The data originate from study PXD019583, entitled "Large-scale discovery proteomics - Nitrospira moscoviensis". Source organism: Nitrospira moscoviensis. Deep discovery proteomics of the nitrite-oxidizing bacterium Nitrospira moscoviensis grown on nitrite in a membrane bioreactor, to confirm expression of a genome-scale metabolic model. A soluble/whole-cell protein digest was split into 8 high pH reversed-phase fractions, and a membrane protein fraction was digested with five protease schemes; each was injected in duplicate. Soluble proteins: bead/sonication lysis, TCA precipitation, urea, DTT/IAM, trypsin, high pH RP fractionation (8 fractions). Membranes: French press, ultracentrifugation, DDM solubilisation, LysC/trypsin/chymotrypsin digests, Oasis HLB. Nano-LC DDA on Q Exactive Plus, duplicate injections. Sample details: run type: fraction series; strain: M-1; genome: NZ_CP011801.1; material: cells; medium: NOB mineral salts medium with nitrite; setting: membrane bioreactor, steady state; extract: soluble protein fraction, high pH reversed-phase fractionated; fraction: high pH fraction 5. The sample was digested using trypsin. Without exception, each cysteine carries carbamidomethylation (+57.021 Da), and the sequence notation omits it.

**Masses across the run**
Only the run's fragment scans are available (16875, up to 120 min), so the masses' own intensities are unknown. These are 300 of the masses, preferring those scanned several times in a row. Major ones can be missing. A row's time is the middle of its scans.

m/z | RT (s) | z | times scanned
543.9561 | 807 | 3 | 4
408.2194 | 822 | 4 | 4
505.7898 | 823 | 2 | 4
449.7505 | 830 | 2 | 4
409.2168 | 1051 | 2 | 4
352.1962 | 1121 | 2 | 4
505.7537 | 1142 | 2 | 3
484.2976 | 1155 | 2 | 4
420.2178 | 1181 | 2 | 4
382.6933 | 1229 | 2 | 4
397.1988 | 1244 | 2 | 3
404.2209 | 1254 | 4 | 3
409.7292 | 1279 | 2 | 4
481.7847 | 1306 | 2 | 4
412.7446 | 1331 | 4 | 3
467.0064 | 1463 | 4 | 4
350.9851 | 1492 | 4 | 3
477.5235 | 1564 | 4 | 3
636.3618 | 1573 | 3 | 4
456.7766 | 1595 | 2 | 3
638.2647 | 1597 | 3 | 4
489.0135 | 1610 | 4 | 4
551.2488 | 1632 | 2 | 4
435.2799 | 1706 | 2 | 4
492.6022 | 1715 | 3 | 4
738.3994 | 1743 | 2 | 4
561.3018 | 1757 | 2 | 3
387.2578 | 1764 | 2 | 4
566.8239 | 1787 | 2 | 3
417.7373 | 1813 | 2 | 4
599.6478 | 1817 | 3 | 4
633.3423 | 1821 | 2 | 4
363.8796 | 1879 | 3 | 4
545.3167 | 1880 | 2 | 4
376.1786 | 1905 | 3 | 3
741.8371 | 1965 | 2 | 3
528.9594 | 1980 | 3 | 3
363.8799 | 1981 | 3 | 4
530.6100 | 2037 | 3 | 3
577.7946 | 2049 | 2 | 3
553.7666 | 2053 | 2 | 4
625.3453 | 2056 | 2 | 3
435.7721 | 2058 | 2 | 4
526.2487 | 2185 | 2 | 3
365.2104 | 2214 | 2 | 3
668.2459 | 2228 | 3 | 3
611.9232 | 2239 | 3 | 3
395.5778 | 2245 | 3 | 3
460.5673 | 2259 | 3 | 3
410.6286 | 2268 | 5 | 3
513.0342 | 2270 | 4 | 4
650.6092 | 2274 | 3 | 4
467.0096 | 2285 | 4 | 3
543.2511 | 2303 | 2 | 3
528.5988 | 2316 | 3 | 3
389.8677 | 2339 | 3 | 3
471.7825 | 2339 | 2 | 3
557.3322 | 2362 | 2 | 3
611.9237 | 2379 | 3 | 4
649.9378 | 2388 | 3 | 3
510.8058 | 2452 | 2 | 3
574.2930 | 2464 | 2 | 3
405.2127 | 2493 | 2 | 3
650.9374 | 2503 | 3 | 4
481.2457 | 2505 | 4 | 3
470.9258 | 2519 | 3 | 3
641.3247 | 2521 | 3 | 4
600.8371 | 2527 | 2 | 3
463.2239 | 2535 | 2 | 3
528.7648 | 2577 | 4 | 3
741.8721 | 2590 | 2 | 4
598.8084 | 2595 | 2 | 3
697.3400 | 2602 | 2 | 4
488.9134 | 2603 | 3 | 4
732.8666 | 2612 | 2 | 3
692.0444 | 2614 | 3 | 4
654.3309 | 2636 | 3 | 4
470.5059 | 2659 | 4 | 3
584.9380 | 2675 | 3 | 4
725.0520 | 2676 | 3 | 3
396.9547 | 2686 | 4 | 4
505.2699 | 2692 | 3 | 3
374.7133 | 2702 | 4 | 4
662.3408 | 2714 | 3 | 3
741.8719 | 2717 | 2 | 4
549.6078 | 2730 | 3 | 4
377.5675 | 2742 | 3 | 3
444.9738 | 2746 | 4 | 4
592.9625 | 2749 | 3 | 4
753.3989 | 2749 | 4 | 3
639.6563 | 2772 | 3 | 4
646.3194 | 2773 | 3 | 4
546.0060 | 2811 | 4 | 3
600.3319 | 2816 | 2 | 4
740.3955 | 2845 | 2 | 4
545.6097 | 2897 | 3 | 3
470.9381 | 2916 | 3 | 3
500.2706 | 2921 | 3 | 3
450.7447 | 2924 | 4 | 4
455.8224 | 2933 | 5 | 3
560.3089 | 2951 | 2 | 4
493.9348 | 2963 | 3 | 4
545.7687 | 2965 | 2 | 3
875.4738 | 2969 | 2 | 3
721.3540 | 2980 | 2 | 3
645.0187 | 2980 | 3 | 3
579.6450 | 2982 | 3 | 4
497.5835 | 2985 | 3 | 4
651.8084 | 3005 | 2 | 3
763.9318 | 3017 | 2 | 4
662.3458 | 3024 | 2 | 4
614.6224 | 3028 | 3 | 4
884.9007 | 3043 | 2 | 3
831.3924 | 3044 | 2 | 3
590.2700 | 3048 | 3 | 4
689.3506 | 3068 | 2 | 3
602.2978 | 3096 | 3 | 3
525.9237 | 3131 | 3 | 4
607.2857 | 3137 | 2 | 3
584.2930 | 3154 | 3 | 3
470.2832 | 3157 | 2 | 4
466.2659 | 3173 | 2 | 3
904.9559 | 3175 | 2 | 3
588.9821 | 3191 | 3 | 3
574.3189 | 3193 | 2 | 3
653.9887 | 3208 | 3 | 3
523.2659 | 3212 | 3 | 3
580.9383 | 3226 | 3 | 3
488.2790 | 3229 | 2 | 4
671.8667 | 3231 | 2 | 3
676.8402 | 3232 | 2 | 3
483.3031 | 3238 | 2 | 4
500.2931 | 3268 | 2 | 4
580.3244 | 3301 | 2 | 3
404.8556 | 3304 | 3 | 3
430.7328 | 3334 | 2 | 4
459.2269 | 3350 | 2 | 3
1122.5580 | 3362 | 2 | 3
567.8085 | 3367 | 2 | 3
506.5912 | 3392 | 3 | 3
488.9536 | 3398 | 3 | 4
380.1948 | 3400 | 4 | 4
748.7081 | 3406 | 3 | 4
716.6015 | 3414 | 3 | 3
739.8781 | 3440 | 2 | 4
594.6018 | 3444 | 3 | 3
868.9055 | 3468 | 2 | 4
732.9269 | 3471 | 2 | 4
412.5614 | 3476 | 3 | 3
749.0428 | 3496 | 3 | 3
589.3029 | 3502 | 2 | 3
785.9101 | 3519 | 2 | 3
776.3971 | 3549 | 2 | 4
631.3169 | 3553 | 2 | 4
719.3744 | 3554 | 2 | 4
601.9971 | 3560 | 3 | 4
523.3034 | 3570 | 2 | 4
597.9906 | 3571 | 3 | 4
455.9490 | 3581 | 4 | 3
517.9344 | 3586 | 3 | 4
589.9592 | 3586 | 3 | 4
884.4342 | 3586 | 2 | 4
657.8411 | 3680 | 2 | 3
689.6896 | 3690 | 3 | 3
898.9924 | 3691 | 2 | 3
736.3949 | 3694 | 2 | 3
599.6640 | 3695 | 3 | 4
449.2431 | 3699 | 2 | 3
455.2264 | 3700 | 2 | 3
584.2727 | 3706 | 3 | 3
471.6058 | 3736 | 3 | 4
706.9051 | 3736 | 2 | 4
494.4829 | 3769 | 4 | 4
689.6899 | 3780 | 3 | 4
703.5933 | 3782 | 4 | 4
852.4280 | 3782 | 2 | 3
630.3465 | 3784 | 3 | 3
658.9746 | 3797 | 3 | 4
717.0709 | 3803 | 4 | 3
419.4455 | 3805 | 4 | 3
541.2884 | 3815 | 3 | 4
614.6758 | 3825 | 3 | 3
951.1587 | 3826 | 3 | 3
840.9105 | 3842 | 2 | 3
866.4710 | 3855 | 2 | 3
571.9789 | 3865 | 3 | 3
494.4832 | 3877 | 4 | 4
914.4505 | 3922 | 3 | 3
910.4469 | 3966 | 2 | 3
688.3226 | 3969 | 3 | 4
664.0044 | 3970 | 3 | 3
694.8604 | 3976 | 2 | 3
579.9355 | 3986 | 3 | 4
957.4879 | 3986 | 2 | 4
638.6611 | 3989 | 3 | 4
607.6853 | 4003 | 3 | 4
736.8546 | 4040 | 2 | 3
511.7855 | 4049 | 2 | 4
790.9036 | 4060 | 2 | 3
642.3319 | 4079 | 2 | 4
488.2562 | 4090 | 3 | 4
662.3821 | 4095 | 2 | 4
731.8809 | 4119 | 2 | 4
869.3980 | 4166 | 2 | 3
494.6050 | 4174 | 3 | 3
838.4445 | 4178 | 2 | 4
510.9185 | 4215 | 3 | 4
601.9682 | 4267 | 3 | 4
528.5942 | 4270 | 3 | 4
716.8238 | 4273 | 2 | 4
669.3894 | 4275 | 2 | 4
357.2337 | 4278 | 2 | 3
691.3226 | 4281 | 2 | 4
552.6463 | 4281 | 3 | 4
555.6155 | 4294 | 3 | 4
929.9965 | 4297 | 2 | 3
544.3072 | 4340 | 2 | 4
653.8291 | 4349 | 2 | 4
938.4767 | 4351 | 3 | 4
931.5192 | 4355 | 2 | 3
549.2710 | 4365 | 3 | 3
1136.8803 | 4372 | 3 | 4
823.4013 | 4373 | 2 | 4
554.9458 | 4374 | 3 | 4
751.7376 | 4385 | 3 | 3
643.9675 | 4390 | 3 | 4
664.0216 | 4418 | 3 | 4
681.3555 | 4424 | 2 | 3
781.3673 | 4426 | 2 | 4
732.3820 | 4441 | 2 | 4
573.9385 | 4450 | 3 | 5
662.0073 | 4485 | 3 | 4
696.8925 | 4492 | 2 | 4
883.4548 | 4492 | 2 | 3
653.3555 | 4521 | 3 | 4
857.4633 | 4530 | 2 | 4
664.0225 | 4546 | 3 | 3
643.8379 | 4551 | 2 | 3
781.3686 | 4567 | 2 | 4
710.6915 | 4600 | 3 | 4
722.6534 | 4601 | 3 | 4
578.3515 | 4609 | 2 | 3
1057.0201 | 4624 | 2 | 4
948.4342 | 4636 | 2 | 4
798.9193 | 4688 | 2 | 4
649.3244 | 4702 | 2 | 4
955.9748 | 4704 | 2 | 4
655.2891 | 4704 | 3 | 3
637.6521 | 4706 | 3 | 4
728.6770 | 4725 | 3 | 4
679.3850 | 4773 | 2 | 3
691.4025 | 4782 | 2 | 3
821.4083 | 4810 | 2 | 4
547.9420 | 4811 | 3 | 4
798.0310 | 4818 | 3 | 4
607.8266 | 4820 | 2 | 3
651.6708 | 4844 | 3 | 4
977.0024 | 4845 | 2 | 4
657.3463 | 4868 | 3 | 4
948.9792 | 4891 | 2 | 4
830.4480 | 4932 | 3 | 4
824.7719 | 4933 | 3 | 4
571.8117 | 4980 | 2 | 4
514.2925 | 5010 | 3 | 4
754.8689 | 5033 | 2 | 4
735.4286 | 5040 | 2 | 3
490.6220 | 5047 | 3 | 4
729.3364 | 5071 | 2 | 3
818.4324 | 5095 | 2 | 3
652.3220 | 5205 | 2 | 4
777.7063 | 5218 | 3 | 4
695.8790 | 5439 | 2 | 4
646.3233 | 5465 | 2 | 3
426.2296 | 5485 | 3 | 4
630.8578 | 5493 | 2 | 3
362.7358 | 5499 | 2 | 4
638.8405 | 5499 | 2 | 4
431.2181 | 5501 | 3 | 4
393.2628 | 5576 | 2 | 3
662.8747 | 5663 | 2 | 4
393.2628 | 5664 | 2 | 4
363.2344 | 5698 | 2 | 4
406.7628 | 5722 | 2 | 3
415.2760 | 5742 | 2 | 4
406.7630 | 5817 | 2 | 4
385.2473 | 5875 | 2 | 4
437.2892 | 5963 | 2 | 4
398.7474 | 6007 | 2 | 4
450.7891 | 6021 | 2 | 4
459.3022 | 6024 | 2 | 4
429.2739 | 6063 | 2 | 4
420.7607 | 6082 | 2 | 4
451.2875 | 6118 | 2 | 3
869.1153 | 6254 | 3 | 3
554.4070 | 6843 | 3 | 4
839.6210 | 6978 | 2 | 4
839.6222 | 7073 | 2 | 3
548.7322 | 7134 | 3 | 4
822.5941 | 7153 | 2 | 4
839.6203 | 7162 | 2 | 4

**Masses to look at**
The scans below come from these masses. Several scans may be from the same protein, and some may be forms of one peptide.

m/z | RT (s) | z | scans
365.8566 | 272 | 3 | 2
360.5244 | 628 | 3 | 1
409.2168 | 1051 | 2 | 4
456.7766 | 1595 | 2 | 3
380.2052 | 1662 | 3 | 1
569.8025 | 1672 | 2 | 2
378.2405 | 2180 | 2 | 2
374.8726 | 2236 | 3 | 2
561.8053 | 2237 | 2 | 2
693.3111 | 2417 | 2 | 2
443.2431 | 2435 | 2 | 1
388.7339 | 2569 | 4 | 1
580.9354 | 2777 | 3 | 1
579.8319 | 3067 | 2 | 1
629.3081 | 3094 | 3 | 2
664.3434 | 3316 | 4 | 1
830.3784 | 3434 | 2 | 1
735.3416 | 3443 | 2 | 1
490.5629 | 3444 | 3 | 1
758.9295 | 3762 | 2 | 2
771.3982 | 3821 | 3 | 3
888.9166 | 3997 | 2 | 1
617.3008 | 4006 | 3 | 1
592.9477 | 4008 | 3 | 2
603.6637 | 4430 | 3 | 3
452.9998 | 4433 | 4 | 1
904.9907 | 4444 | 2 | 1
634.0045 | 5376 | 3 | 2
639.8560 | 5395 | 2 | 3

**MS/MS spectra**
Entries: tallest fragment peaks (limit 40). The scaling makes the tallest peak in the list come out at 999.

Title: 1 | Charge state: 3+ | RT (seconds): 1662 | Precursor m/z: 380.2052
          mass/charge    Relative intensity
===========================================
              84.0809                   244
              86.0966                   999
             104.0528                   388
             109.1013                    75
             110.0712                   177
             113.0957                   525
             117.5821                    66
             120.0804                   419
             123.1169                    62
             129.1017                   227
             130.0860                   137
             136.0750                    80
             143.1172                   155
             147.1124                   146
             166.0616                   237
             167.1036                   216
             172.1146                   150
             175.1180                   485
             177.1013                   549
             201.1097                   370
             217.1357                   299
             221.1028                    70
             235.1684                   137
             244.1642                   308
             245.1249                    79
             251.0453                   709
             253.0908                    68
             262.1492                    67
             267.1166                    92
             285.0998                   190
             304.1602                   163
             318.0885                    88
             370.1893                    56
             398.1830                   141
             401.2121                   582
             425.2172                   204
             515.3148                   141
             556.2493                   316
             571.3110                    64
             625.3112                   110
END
Top candidate: M(ox)HIVAGLPER
ID confidence: 99%
Other contenders: nothing close
Ion assignments: 86.10 -> Imm-L/I | 401.21 -> y3+ | 175.12 -> y1+ | 104.05 -> Imm-M | 201.11 -> y3++ | 285.10 -> b2+ | 110.07 -> Imm-H | 304.16 -> y2+ | 398.18 -> b3+ | 625.31 -> b6+ | 221.10 -> b2-CH4SO+ | 571.31 -> y5+ | 370.19 -> a3+

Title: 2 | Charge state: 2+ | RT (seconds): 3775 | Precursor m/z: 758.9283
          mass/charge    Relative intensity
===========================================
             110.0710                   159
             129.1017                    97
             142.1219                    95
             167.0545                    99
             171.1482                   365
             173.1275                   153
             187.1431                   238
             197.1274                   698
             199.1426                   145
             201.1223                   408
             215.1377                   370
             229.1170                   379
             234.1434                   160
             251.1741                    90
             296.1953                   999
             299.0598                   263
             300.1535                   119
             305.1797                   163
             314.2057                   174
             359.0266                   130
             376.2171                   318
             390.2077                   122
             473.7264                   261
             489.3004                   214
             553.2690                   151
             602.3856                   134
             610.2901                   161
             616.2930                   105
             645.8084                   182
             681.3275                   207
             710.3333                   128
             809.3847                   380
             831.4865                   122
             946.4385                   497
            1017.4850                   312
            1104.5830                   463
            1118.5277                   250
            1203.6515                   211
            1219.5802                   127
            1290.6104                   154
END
Top candidate: LTVVSADTQLLAASK
ID confidence: 99%
Other contenders: nothing close
Ion assignments: 296.20 -> b3-H2O+ | 197.13 -> b2-H2O+ | 1104.58 -> y11+ | 201.12 -> int. TV | 215.14 -> b2+ | 171.15 -> int. VV-CO | 376.22 -> y4+ | 187.14 -> a2+ | 489.30 -> y5+ | 1203.65 -> y12+ | 314.21 -> b3+ | 305.18 -> y3+ | 234.14 -> y2+ | 173.13 -> int. TV-CO | 199.14 -> int. VV | 602.39 -> y6+ | 831.49 -> y8+ | 129.10 -> y1-H2O+

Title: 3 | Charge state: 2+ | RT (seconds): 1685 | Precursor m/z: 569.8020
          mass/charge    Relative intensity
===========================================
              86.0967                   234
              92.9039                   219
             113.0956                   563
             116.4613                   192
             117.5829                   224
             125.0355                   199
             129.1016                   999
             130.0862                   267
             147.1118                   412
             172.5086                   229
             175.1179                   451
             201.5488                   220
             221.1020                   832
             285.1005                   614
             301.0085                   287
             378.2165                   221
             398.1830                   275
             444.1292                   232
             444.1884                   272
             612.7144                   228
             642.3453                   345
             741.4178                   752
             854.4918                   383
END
The same neutral mass as scan 1, in a different charge state and at about the same time. The peaks in common include scan 1's b2+, b3+ and y1+.
Top candidate: M(ox)HIVAGLPER
ID confidence: 90%
Other contenders: nothing close
Ion assignments: 221.10 -> b2-CH4SO+ | 741.42 -> y7+ | 285.10 -> b2+ | 175.12 -> y1+ | 854.49 -> y8+ | 642.35 -> y6+ | 398.18 -> b3+ | 86.10 -> Imm-L/I

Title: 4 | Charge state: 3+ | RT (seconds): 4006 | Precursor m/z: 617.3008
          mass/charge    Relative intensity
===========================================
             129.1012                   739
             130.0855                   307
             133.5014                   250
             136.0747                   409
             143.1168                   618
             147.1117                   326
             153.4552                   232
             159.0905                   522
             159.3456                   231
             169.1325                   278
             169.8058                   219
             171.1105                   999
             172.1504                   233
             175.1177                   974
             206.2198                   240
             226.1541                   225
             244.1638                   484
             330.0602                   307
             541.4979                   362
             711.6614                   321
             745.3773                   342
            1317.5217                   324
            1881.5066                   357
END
Top candidate: unknown

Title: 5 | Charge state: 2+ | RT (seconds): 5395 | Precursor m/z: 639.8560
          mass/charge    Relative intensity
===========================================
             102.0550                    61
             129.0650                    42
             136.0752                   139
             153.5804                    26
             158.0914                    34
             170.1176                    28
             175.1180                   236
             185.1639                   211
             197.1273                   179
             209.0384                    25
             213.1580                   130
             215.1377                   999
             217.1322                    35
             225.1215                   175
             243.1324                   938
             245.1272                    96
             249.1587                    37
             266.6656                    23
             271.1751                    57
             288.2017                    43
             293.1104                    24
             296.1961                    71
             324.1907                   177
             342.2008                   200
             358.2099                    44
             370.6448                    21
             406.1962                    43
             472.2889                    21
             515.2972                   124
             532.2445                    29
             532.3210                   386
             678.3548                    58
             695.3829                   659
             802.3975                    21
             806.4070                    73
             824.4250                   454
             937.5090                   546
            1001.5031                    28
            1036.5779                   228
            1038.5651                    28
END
Top candidate: ELVLEYPFLR
ID confidence: 99%
Other contenders: nothing close
Ion assignments: 215.14 -> a2+ | 243.13 -> b2+ | 695.38 -> y5+ | 937.51 -> y7+ | 824.43 -> y6+ | 532.32 -> y4+ | 175.12 -> y1+ | 1036.58 -> y8+ | 185.16 -> int. LV-CO | 342.20 -> b3+ | 324.19 -> b3-H2O+ | 225.12 -> b2-H2O+ | 136.08 -> Imm-Y | 213.16 -> int. LV | 515.30 -> y4-NH3+ | 245.13 -> int. PF | 102.06 -> a1+ | 678.35 -> y5-NH3+ | 271.18 -> y2-NH3+ | 358.21 -> int. PFL | 288.20 -> y2+ | 406.20 -> int. LEY | 217.13 -> int. PF-CO | 158.09 -> y1-NH3+ | 293.11 -> int. EY

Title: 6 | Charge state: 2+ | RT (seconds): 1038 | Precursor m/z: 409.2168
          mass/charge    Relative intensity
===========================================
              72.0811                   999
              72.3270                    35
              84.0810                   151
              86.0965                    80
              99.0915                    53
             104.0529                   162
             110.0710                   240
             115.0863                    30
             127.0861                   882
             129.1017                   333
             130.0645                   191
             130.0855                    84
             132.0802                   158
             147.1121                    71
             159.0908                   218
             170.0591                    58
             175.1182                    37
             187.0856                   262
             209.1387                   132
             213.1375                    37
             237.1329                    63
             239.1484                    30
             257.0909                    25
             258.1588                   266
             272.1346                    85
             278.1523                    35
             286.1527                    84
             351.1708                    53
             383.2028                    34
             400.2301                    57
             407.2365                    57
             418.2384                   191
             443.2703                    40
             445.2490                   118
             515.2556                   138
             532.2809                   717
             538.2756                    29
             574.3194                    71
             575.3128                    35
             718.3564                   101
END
Top candidate: VWSGVRN
ID confidence: 95%
Other contenders: nothing close
Ion assignments: 72.08 -> Imm-V | 532.28 -> y5+ | 258.16 -> a2+ | 159.09 -> Imm-W | 515.26 -> y5-NH3+ | 445.25 -> y4+ | 718.36 -> y6+ | 272.13 -> y2-NH3+ | 286.15 -> b2+ | 400.23 -> int. SGVR | 351.17 -> y6-NH3++

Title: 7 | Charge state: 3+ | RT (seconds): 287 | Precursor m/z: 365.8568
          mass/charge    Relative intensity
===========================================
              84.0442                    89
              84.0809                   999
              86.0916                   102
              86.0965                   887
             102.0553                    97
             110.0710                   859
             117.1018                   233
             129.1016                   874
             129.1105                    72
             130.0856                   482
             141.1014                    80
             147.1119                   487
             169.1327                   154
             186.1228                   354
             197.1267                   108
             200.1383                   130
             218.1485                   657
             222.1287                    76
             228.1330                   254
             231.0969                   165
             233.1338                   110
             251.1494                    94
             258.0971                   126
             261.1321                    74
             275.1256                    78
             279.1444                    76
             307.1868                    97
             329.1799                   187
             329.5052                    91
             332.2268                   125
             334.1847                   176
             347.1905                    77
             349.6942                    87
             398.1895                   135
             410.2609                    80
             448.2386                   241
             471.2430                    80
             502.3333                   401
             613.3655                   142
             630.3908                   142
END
Top candidate: M(ox)LHHLTEAK
ID confidence: 99%
Other contenders: nothing close
Ion assignments: 84.08 -> Imm-K-NH3 | 86.10 -> Imm-L/I | 129.10 -> y1-H2O+ | 110.07 -> Imm-H | 218.15 -> y2+ | 147.11 -> y1+ | 130.09 -> y1-NH3+ | 448.24 -> y4+ | 329.18 -> y3-H2O+ | 334.18 -> b3-CH4SO+ | 231.10 -> int. TE | 200.14 -> y2-H2O+ | 233.13 -> a2+ | 197.13 -> b2-CH4SO+ | 102.06 -> Imm-E | 251.15 -> int. LH | 84.04 -> Imm-E-H2O | 349.69 -> y6++ | 471.24 -> b4-CH4SO+ | 275.13 -> int. HH | 347.19 -> y3+

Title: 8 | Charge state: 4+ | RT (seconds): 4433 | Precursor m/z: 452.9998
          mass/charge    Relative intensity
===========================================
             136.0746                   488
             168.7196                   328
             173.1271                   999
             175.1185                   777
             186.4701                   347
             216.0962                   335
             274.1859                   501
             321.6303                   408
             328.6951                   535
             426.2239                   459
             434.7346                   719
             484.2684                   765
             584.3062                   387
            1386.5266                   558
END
Top candidate: SISQLLAEVPDRPEVR
ID confidence: 90%
Other contenders: nothing close
Ion assignments: 173.13 -> a2+ | 175.12 -> y1+ | 484.27 -> y8++ | 434.73 -> y7++ | 328.70 -> y5++ | 274.19 -> y2+ | 426.22 -> y7-NH3++ | 584.31 -> y10++ | 216.10 -> int. SQ

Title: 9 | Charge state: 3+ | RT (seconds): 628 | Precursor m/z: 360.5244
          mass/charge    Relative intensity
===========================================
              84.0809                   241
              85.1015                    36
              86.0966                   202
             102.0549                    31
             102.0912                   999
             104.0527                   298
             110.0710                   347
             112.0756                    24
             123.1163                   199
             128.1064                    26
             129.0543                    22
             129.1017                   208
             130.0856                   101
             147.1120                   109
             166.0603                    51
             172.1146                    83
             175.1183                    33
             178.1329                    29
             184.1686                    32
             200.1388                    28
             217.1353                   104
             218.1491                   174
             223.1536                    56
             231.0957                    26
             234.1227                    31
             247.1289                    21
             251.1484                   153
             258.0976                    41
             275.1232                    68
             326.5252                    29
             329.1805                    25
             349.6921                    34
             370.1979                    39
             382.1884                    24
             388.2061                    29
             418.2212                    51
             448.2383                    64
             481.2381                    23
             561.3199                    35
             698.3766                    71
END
Against scan 7, this peptide measures about 16.00 Da lighter. Recurring here: that scan's y1+, y2+, y4+ and y6++.
Top candidate: MLHHLTEAK
ID confidence: 99%
Other contenders: nothing close
Ion assignments: 110.07 -> Imm-H | 104.05 -> Imm-M | 84.08 -> Imm-K-NH3 | 129.10 -> y1-H2O+ | 86.10 -> Imm-L/I | 218.15 -> y2+ | 147.11 -> y1+ | 217.14 -> a2+ | 130.09 -> y1-NH3+ | 698.38 -> y6+ | 448.24 -> y4+ | 418.22 -> y7++ | 561.32 -> y5+ | 349.69 -> y6++ | 102.05 -> Imm-E | 388.21 -> int. LHH | 200.14 -> y2-H2O+ | 329.18 -> y3-H2O+ | 382.19 -> b3+ | 481.24 -> int. HLTE

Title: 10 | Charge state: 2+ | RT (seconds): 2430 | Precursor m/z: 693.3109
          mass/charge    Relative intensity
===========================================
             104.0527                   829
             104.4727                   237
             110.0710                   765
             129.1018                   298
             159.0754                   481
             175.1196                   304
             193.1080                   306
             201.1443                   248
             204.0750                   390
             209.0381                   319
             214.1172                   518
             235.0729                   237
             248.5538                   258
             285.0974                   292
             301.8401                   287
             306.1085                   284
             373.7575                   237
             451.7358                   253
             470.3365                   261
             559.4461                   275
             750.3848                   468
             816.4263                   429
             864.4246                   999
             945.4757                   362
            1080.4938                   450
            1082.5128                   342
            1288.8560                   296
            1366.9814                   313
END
Top candidate: TGM(ox)SEGGPTFVMR
ID confidence: 90%
Other contenders: nothing close
Ion assignments: 864.42 -> y8+ | 104.05 -> Imm-M | 159.08 -> b2+ | 750.38 -> y6+ | 1080.49 -> y10+ | 175.12 -> y1+ | 306.11 -> b3+

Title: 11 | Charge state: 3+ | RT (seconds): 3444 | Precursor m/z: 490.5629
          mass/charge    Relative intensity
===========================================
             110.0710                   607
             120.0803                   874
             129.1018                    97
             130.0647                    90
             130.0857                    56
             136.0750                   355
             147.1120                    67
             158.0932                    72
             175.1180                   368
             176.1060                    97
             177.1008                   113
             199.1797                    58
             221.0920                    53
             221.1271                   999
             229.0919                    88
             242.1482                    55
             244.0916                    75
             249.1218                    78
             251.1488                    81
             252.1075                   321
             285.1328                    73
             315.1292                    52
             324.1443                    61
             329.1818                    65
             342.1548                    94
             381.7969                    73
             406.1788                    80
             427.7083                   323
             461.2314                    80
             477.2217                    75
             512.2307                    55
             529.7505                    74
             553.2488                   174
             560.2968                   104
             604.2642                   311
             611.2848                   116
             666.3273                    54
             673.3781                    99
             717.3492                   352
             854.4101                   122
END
Top candidate: TFYGFHLDAQDR
ID confidence: 99%
Other contenders: nothing close
Ion assignments: 221.13 -> a2+ | 120.08 -> Imm-F | 110.07 -> Imm-H | 175.12 -> y1+ | 136.08 -> Imm-Y | 717.35 -> y6+ | 427.71 -> y7++ | 604.26 -> y5+ | 854.41 -> y7+ | 611.28 -> y10++ | 342.15 -> int. GFH | 251.15 -> int. HL | 249.12 -> b2+ | 244.09 -> int. QD | 529.75 -> y9++ | 285.13 -> int. FH | 158.09 -> y1-NH3+ | 221.09 -> int. YG | 315.13 -> int. DAQ
Likely also present: HNPGFLQLVDQAK/3 at m/z 489.59, with 147.11 -> y1+ | 252.11 -> b2+ | 406.18 -> b4+ | 461.23 -> y4+ | 553.25 -> b5+ | 560.30 -> y5+

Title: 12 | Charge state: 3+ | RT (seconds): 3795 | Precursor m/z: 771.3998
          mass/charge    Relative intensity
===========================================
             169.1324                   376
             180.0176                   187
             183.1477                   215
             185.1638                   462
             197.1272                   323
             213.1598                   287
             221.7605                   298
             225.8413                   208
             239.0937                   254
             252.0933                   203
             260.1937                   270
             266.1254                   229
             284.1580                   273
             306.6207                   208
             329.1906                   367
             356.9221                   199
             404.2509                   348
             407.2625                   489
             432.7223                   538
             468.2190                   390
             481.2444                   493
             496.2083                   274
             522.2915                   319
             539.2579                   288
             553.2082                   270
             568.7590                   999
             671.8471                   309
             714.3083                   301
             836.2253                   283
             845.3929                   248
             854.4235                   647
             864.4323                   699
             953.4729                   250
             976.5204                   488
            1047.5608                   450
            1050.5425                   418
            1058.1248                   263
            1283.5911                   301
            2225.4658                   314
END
Top candidate: LVVHYHDPLTSPVSYAEGTVK
ID confidence: 90%
Other contenders: nothing close
Ion assignments: 864.43 -> b7+ | 854.42 -> y8+ | 432.72 -> b7++ | 481.24 -> b8++ | 185.16 -> a2+ | 1050.54 -> y10+ | 404.25 -> y4+ | 213.16 -> b2+ | 284.16 -> int. SPV

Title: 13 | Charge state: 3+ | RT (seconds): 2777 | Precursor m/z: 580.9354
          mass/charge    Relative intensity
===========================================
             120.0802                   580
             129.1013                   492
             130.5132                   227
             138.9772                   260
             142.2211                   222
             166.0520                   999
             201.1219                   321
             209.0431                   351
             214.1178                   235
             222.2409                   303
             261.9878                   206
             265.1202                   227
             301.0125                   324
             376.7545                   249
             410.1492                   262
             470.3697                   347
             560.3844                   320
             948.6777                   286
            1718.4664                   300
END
Top candidate: none found

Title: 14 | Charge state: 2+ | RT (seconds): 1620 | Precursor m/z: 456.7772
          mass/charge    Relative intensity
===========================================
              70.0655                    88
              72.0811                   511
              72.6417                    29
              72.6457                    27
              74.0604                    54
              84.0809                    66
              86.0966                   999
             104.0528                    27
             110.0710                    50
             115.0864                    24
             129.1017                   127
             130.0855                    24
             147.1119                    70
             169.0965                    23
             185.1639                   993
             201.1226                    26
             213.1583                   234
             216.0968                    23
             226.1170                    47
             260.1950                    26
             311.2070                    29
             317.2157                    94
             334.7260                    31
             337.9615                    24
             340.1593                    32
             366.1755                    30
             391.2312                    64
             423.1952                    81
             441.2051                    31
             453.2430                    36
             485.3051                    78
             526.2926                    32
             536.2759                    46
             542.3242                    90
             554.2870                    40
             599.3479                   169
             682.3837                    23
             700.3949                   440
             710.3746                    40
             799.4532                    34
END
Top candidate: LVTGGPAGLK
ID confidence: 99%
Other contenders: nothing close
Ion assignments: 86.10 -> Imm-L/I | 185.16 -> a2+ | 72.08 -> Imm-V | 700.39 -> y8+ | 213.16 -> b2+ | 599.35 -> y7+ | 129.10 -> y1-H2O+ | 317.22 -> y3+ | 542.32 -> y6+ | 70.07 -> Imm-P | 485.31 -> y5+ | 147.11 -> y1+ | 84.08 -> Imm-K-NH3 | 391.23 -> y9-H2O++ | 74.06 -> Imm-T | 226.12 -> int. GPA | 260.20 -> y2+ | 201.12 -> int. VT | 130.09 -> y1-NH3+ | 682.38 -> y8-H2O+ | 169.10 -> int. PA | 216.10 -> int. TGG

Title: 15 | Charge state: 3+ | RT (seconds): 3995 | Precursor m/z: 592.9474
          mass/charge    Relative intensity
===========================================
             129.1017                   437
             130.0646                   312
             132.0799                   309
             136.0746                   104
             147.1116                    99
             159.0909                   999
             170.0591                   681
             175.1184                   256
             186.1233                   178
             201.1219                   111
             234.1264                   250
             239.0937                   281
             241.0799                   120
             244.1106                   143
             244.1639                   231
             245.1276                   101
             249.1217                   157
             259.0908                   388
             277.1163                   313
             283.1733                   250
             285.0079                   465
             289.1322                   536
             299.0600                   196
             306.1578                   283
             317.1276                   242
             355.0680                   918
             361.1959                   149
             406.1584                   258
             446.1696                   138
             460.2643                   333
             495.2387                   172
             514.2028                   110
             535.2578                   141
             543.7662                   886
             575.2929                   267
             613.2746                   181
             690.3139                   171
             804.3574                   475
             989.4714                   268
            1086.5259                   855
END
Top candidate: WFEEVPGKNDDVWR
ID confidence: 99%
Other contenders: nothing close
Ion assignments: 159.09 -> Imm-W | 543.77 -> y9++ | 1086.53 -> y9+ | 804.36 -> y6+ | 259.09 -> int. EE | 460.26 -> y3+ | 277.12 -> int. FE | 306.16 -> a2+ | 989.47 -> y8+ | 575.29 -> y4+ | 406.16 -> int. FEE | 175.12 -> y1+ | 283.17 -> int. PGK | 186.12 -> int. GK | 495.24 -> y8++ | 690.31 -> y5+ | 249.12 -> int. FE-CO | 361.20 -> y2+ | 535.26 -> b9-H2O++ | 241.08 -> int. EE-H2O

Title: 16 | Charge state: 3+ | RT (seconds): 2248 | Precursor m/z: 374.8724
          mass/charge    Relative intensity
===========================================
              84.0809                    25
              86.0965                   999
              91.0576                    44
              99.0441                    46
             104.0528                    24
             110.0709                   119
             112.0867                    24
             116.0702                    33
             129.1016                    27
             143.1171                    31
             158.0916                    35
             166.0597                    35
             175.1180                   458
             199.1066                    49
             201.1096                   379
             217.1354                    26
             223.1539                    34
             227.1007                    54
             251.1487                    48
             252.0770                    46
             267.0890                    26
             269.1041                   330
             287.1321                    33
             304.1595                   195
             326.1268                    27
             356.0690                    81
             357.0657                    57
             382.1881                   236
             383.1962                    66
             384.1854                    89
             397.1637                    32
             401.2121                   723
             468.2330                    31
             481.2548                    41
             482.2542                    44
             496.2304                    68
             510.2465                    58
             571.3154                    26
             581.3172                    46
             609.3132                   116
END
Against scan 3, the neutral mass is about 15.99 Da lighter. Shared peaks include scan 3's y1+. Shifted by that mass: that scan's b2+ to 269.10, b3+ to 382.19.
Top candidate: MHIVAGLPER
ID confidence: 99%
Other contenders: nothing close
Ion assignments: 86.10 -> Imm-L/I | 401.21 -> y3+ | 175.12 -> y1+ | 201.11 -> y3++ | 269.10 -> b2+ | 382.19 -> b3+ | 304.16 -> y2+ | 110.07 -> Imm-H | 609.31 -> b6+ | 384.19 -> y3-NH3+ | 227.10 -> int. PE | 199.11 -> int. PE-CO | 251.15 -> int. HI | 581.32 -> a6+ | 481.25 -> b4+ | 158.09 -> y1-NH3+ | 223.15 -> int. HI-CO | 287.13 -> y2-NH3+ | 571.32 -> y5+ | 112.09 -> Imm-R-NH3 | 104.05 -> Imm-M

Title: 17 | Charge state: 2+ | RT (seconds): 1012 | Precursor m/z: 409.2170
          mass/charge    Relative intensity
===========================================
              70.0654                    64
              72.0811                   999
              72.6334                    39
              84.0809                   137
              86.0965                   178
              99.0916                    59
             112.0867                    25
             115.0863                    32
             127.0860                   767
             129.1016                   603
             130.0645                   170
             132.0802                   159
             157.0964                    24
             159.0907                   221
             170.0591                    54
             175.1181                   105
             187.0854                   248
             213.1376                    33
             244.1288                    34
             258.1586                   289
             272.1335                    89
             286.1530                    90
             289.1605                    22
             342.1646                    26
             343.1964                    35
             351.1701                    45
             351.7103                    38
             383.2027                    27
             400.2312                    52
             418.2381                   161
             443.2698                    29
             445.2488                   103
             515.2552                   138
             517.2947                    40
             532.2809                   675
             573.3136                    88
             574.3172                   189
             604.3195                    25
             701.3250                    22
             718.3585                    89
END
The same precursor as scan 6 and at about the same time. Shared peaks include that scan's b2+, y4+, y5+ and y6+.
Top candidate: VWSGVRN
ID confidence: 99%
Other contenders: nothing close
Ion assignments: 72.08 -> Imm-V | 532.28 -> y5+ | 129.10 -> int. GV-CO | 258.16 -> a2+ | 159.09 -> Imm-W | 515.26 -> y5-NH3+ | 445.25 -> y4+ | 286.15 -> b2+ | 272.13 -> y2-NH3+ | 718.36 -> y6+ | 400.23 -> int. SGVR | 351.17 -> y6-NH3++ | 244.13 -> int. SGV | 112.09 -> Imm-R-NH3 | 157.10 -> int. GV | 289.16 -> y2+

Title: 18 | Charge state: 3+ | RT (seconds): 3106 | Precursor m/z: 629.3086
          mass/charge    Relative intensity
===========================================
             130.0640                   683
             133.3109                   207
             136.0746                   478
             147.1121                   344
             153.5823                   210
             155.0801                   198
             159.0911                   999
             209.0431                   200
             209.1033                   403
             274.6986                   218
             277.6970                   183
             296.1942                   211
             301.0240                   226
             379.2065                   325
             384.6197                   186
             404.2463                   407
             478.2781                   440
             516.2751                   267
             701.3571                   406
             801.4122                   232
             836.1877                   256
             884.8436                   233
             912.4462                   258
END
Top candidate: HAVAVVGYDWSGAGPGTNK
ID confidence: 90%
Other contenders: nothing close
Ion assignments: 159.09 -> Imm-W | 136.07 -> Imm-Y | 478.28 -> b5+ | 701.36 -> y8+ | 209.10 -> b2+ | 147.11 -> y1+ | 379.21 -> b4+ | 516.28 -> y5+ | 912.45 -> b9+ | 155.08 -> int. GP

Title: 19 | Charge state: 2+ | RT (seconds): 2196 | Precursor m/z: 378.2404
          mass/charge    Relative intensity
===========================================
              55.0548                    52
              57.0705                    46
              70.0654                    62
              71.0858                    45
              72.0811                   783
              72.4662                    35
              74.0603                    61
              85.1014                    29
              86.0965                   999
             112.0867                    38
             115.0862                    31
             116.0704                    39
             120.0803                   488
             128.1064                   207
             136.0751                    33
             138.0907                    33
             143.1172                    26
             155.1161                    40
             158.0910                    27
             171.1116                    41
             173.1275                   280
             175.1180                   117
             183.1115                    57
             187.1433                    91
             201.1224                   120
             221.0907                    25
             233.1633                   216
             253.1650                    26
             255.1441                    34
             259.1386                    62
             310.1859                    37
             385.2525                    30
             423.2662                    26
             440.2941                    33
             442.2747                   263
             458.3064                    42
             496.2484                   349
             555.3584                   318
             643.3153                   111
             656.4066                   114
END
Top candidate: VTLGLRP
ID confidence: 99%
Other contenders: nothing close
Ion assignments: 86.10 -> Imm-L/I | 72.08 -> Imm-V | 555.36 -> y5+ | 173.13 -> a2+ | 442.27 -> y4+ | 201.12 -> b2+ | 656.41 -> y6+ | 70.07 -> Imm-P | 74.06 -> Imm-T | 183.11 -> b2-H2O+ | 171.11 -> int. LG | 116.07 -> y1+ | 112.09 -> Imm-R-NH3 | 255.14 -> y2-NH3+ | 440.29 -> int. LGLR | 385.25 -> y3+ | 143.12 -> int. LG-CO

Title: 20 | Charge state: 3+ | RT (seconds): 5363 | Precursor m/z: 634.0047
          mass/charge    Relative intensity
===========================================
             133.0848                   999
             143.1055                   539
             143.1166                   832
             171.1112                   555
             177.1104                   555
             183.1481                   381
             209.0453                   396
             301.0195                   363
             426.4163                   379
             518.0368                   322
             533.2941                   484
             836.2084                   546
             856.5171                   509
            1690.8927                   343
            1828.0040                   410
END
Top candidate: AVLDADPSFQPILASVEK
ID confidence: 60%
Other contenders: nothing close
Ion assignments: 143.12 -> a2+ | 171.11 -> b2+ | 856.52 -> y8+ | 533.29 -> y5+

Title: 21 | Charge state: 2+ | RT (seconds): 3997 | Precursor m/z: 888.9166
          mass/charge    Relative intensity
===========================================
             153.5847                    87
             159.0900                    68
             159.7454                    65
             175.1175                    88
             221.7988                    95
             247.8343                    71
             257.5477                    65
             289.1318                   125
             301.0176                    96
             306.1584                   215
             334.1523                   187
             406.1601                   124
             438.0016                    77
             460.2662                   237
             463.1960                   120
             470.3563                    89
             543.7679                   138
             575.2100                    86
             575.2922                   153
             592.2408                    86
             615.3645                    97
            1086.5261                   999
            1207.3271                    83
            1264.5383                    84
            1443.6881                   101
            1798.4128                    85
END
Same neutral mass as scan 15, at another charge and at about the same time. Recurring here: scan 15's y1+, y3+, y4+, y9+ and y9++.
Top candidate: WFEEVPGKNDDVWR
ID confidence: 99%
Other contenders: nothing close
Ion assignments: 1086.53 -> y9+ | 460.27 -> y3+ | 306.16 -> a2+ | 334.15 -> b2+ | 575.29 -> y4+ | 543.77 -> y9++ | 406.16 -> int. FEE | 463.20 -> b3+ | 1443.69 -> y12+ | 175.12 -> y1+ | 592.24 -> b4+ | 159.09 -> Imm-W

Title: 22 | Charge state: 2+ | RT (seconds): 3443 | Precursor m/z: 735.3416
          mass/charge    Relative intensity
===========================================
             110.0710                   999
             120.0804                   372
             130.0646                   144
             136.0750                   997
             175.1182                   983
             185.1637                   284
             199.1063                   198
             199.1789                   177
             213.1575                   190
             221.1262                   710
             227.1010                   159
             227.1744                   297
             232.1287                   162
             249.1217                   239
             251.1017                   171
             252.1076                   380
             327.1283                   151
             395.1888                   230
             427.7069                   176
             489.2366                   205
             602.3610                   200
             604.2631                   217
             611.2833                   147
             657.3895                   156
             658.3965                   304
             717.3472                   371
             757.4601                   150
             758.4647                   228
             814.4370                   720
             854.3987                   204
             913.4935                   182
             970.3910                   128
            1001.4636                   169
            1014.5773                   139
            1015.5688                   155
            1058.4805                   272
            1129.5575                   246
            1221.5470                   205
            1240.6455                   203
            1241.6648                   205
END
Same neutral mass as scan 11, at another charge and at about the same time. Recurring here: scan 11's b2+, y1+, y5+, y6+, y7+, y7++ and y10++.
Top candidate: TFYGFHLDAQDR
ID confidence: 99%
Other contenders: nothing close
Ion assignments: 110.07 -> Imm-H | 136.08 -> Imm-Y | 175.12 -> y1+ | 221.13 -> a2+ | 120.08 -> Imm-F | 717.35 -> y6+ | 1058.48 -> y9+ | 249.12 -> b2+ | 604.26 -> y5+ | 489.24 -> y4+ | 1221.55 -> y10+ | 854.40 -> y7+ | 427.71 -> y7++ | 1001.46 -> y8+ | 611.28 -> y10++

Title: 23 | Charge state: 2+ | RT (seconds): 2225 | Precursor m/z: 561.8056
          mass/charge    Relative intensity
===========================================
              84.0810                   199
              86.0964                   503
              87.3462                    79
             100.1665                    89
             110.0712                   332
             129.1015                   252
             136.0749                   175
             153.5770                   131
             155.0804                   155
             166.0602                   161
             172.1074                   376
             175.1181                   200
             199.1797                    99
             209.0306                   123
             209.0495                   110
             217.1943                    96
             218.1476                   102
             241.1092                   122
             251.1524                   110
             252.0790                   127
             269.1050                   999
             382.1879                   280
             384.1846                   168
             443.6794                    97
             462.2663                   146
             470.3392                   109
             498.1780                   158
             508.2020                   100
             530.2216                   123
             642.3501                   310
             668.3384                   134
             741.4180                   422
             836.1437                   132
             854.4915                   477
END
Same neutral mass as scan 16, at another charge and at about the same time. Recurring here: that scan's b2+, b3+ and y1+.
Top candidate: MHIVAGLPER
ID confidence: 90%
Other contenders: nothing close
Ion assignments: 269.11 -> b2+ | 86.10 -> Imm-L/I | 854.49 -> y8+ | 741.42 -> y7+ | 110.07 -> Imm-H | 642.35 -> y6+ | 382.19 -> b3+ | 175.12 -> y1+ | 384.18 -> y3-NH3+ | 241.11 -> a2+

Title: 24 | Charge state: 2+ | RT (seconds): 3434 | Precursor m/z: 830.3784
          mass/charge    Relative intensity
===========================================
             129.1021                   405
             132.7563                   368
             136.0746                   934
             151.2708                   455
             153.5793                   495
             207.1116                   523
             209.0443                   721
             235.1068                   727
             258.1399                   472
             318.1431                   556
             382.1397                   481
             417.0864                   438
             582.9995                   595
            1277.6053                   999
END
Top candidate: unknown

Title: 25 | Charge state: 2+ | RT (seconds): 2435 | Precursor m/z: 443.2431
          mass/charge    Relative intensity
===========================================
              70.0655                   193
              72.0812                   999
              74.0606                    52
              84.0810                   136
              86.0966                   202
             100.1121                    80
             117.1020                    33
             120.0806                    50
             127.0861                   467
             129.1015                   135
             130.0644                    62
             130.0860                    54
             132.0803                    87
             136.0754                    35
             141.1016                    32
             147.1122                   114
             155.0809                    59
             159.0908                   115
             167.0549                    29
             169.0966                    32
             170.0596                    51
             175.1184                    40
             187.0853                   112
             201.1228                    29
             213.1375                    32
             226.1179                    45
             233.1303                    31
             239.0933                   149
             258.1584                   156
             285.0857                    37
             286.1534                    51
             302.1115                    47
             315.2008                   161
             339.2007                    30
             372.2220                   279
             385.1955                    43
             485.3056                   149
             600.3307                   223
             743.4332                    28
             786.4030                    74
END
Top candidate: VWDIGPAK
ID confidence: 99%
Other contenders: nothing close
Ion assignments: 72.08 -> Imm-V | 127.09 -> int. GP-CO | 372.22 -> y4+ | 600.33 -> y6+ | 86.10 -> Imm-L/I | 70.07 -> Imm-P | 315.20 -> y3+ | 258.16 -> a2+ | 485.31 -> y5+ | 84.08 -> Imm-K-NH3 | 129.10 -> y1-H2O+ | 159.09 -> Imm-W | 147.11 -> y1+ | 786.40 -> y7+ | 155.08 -> int. GP | 130.09 -> y1-NH3+ | 286.15 -> b2+ | 302.11 -> int. WD | 226.12 -> int. GPA | 385.20 -> y7-NH3++ | 141.10 -> int. PA-CO | 169.10 -> int. PA | 339.20 -> int. IGPA | 201.12 -> y2-NH3+

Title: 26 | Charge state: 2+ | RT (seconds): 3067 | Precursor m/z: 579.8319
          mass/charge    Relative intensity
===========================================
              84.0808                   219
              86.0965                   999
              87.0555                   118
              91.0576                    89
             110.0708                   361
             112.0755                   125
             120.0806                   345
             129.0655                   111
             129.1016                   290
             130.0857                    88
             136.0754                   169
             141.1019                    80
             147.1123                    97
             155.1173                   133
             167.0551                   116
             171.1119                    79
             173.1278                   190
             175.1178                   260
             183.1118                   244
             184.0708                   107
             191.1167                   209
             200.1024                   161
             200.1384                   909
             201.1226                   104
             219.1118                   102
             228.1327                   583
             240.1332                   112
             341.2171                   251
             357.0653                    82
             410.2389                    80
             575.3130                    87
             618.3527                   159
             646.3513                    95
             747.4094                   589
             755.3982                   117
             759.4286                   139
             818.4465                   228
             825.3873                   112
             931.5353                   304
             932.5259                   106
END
Top candidate: NILAPAAVAYR
ID confidence: 90%
Other contenders: nothing close
Ion assignments: 86.10 -> Imm-L/I | 200.14 -> a2+ | 747.41 -> y7+ | 228.13 -> b2+ | 931.54 -> y9+ | 175.12 -> y1+ | 341.22 -> b3+ | 818.45 -> y8+ | 136.08 -> Imm-Y | 87.06 -> a1+ | 240.13 -> int. APA | 410.24 -> int. PAAVA | 171.11 -> int. AV

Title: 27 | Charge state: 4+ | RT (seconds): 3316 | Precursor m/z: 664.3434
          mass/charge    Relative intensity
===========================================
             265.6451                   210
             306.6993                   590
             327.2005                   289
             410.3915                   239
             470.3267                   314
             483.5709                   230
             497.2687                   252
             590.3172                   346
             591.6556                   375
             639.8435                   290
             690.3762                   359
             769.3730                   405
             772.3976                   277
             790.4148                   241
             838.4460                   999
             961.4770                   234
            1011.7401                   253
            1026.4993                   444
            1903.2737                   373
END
Top candidate: VPGAATAAGEGPPAQTVHSLDDLRPAR
ID confidence: 90%
Other contenders: nothing close
Ion assignments: 838.45 -> y15++ | 306.70 -> y5++ | 591.66 -> y16+++ | 690.38 -> y12++ | 590.32 -> y10++ | 639.84 -> y11++ | 497.27 -> b6+ | 961.48 -> b12-H2O+

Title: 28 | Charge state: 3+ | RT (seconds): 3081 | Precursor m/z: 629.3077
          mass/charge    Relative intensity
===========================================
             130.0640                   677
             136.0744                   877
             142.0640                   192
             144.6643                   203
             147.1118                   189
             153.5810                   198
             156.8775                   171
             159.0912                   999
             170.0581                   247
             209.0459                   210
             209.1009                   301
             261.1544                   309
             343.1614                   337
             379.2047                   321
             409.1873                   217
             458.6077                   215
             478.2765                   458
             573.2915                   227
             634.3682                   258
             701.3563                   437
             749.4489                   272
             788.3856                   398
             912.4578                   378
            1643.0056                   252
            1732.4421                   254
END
Same precursor as scan 18 and at about the same time. Shared peaks include scan 18's b2+, b4+, b5+, b9+, y1+ and y8+.
Top candidate: HAVAVVGYDWSGAGPGTNK
ID confidence: 99%
Other contenders: nothing close
Ion assignments: 159.09 -> Imm-W | 136.07 -> Imm-Y | 478.28 -> b5+ | 701.36 -> y8+ | 788.39 -> y9+ | 912.46 -> b9+ | 379.20 -> b4+ | 261.15 -> y2+ | 209.10 -> b2+ | 634.37 -> b7+ | 573.29 -> y6+ | 147.11 -> y1+

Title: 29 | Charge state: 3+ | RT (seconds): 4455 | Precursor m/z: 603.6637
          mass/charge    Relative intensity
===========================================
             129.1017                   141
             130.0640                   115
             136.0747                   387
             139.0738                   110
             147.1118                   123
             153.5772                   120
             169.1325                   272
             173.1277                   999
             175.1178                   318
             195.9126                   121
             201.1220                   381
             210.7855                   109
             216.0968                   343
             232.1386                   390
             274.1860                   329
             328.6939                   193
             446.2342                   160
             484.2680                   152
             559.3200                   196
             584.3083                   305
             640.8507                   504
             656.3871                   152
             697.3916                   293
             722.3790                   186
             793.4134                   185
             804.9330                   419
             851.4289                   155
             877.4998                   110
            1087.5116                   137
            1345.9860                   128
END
Same neutral mass as scan 8, in a different charge state and at about the same time. The peaks in common include scan 8's y1+, y2+, y5++, y8++ and y10++.
Top candidate: SISQLLAEVPDRPEVR
ID confidence: 99%
Other contenders: nothing close
Ion assignments: 173.13 -> a2+ | 640.85 -> y11++ | 804.93 -> y14++ | 201.12 -> b2+ | 216.10 -> int. SQ | 274.19 -> y2+ | 175.12 -> y1+ | 584.31 -> y10++ | 697.39 -> y12++ | 328.69 -> y5++ | 851.43 -> y7-NH3+ | 484.27 -> y8++ | 656.39 -> y5+
Likely also present: TPDRAEQFAAYLVDGR/3 at m/z 603.63, with 232.14 -> y2+ | 446.23 -> y4+ | 559.32 -> y5+ | 722.38 -> y6+ | 793.41 -> y7+ | 1087.51 -> b10+

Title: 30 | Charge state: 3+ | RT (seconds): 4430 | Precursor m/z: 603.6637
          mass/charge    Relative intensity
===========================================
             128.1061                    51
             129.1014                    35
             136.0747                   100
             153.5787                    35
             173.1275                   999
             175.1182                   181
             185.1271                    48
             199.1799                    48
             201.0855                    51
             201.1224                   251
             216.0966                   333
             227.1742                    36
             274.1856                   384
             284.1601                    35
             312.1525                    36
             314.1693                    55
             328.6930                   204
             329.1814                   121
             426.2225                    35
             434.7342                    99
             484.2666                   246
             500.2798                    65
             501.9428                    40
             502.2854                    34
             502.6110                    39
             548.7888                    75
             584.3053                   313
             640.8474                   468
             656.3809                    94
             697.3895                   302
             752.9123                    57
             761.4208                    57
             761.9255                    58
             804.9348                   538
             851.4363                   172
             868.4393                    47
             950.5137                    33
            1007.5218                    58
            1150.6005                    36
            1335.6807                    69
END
Same precursor as scan 29 and at about the same time. Shared peaks include that scan's y2+, y5+, y5++, y8++, y10++, y11++, y12++ and y14++.
Top candidate: SISQLLAEVPDRPEVR
ID confidence: 99%
Other contenders: nothing close
Ion assignments: 173.13 -> a2+ | 804.93 -> y14++ | 640.85 -> y11++ | 274.19 -> y2+ | 216.10 -> int. SQ | 584.31 -> y10++ | 697.39 -> y12++ | 201.12 -> b2+ | 484.27 -> y8++ | 328.69 -> y5++ | 175.12 -> y1+ | 851.44 -> y7-NH3+ | 329.18 -> int. ISQ | 434.73 -> y7++ | 656.38 -> y5+ | 548.79 -> y9++ | 500.28 -> y4+ | 761.93 -> y13++ 13C | 752.91 -> y13-NH3++ | 761.42 -> y13++ | 314.17 -> int. LAE | 201.09 -> int. AE | 185.13 -> int. LA | 199.18 -> int. LL-CO | 312.15 -> int. VPD | 227.17 -> int. LL | 426.22 -> y7-NH3++

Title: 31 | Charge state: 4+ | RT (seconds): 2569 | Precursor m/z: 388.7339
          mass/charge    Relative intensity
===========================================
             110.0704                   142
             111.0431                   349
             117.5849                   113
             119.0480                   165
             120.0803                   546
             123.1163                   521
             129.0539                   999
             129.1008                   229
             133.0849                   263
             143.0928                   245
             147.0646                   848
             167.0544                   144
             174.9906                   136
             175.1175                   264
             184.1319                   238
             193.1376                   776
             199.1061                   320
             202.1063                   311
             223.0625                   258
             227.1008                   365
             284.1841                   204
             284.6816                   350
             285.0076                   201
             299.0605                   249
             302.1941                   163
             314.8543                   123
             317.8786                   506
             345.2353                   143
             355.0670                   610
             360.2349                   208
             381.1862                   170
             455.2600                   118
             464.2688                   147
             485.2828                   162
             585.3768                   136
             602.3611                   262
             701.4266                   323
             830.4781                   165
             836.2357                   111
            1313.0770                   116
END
Top candidate: VKLNAVPEVLEGKR
ID confidence: 90%
Other contenders: nothing close
Ion assignments: 701.43 -> y6+ | 175.12 -> y1+ | 602.36 -> y5+ | 360.23 -> y3+ | 830.48 -> y7+ | 464.27 -> y8++ | 455.26 -> y8-H2O++

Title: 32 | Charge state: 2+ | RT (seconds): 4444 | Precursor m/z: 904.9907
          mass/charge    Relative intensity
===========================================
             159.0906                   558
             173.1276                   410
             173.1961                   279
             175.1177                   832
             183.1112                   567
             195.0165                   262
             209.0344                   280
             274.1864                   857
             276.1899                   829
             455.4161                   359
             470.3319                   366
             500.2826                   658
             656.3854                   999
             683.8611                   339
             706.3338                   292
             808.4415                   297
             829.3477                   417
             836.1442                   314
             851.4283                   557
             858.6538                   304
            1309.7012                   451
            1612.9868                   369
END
Same neutral mass as scan 29, at another charge and at about the same time. Recurring here: scan 29's y1+, y2+ and y5+.
Top candidate: SISQLLAEVPDRPEVR
ID confidence: 90%
Other contenders: nothing close
Ion assignments: 656.39 -> y5+ | 274.19 -> y2+ | 175.12 -> y1+ | 500.28 -> y4+ | 183.11 -> b2-H2O+ | 851.43 -> y7-NH3+ | 1309.70 -> b12+ | 173.13 -> a2+

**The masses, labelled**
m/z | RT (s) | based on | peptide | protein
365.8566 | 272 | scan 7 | M(ox)LHHLTEAK | Uncharacterized protein (A0A0K2GJ39)
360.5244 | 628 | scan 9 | MLHHLTEAK | Uncharacterized protein (A0A0K2GJ39)
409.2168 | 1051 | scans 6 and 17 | VWSGVRN | yfhL
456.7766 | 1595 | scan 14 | LVTGGPAGLK | Uncharacterized protein (A0A0K2GJ39)
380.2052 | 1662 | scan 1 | M(ox)HIVAGLPER | Putative N-carbamoyl-D-amino acid hydrolase (A0A0K2GHA1)
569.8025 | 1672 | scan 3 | M(ox)HIVAGLPER | Putative N-carbamoyl-D-amino acid hydrolase (A0A0K2GHA1)
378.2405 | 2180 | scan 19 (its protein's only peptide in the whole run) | VTLGLRP | mRNA interferase (A0A0K2GGD1) (rests on one peptide)
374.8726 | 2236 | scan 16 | MHIVAGLPER | Putative N-carbamoyl-D-amino acid hydrolase (A0A0K2GHA1)
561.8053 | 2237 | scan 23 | MHIVAGLPER | Putative N-carbamoyl-D-amino acid hydrolase (A0A0K2GHA1)
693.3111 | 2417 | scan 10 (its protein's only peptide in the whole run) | TGM(ox)SEGGPTFVMR | Hemerythrin-like domain-containing protein (A0A0K2GHI6) (rests on one peptide)
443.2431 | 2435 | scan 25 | VWDIGPAK | Putative N-carbamoyl-D-amino acid hydrolase (A0A0K2GHA1)
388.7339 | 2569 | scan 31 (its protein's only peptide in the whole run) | VKLNAVPEVLEGKR | purF (rests on one peptide)
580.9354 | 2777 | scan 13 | no label | -
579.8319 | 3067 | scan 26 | NILAPAAVAYR | Uncharacterized protein (A0A0K2GIT5)
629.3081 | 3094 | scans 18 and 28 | HAVAVVGYDWSGAGPGTNK | Uncharacterized protein (A0A0K2GJS9)
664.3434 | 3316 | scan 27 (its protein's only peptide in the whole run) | VPGAATAAGEGPPAQTVHSLDDLRPAR | Cobalamin B12-binding/Radical SAM family protein (A0A0K2GJS1) (rests on one peptide)
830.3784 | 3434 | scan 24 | no label | -
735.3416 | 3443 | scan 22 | TFYGFHLDAQDR | Uncharacterized protein (A0A0K2GIT5)
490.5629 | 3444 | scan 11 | TFYGFHLDAQDR | Uncharacterized protein (A0A0K2GIT5)
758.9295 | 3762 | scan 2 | LTVVSADTQLLAASK | PIN domain-containing protein (A0A0K2GG26)
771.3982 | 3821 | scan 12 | LVVHYHDPLTSPVSYAEGTVK | Uncharacterized protein (A0A0K2GJ39)
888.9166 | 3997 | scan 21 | WFEEVPGKNDDVWR | Uncharacterized protein (A0A0K2GJ39)
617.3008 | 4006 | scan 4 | no label | -
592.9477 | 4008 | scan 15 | WFEEVPGKNDDVWR | Uncharacterized protein (A0A0K2GJ39)
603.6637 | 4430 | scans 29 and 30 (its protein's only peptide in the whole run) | SISQLLAEVPDRPEVR | folK (rests on one peptide)
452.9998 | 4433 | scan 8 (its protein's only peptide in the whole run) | SISQLLAEVPDRPEVR | folK (rests on one peptide)
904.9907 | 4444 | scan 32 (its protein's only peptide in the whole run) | SISQLLAEVPDRPEVR | folK (rests on one peptide)
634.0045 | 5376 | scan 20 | AVLDADPSFQPILASVEK (uncertain) | Uncharacterized protein (A0A0K2GJ39), if the peptide is right
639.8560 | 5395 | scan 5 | ELVLEYPFLR | PIN domain-containing protein (A0A0K2GG26)

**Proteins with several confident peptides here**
- Scans 1, 3, 16, 23 and 25: 2 peptides of Putative N-carbamoyl-D-amino acid hydrolase (NITMOv2_3595, A0A0K2GHA1). These scans cover residues 77-86 and 129-136 of its 263 residues.
- Scans 2 and 5: 2 peptides of PIN domain-containing protein (NITMOv2_3173, A0A0K2GG26). These scans cover residues 94-103 and 121-135 of its 147 residues.
- Scans 7, 9, 12, 14, 15 and 21: 4 peptides of Uncharacterized protein (NITMOv2_4591, A0A0K2GJ39). These scans cover residues 75-84, 188-208, 514-522 and 524-537 of its 566 residues. Scan 20 may belong here too.
- Scans 11, 22 and 26: 2 peptides of Uncharacterized protein (NITMOv2_4145, A0A0K2GIT5). These scans cover residues 268-278 and 396-407 of its 458 residues.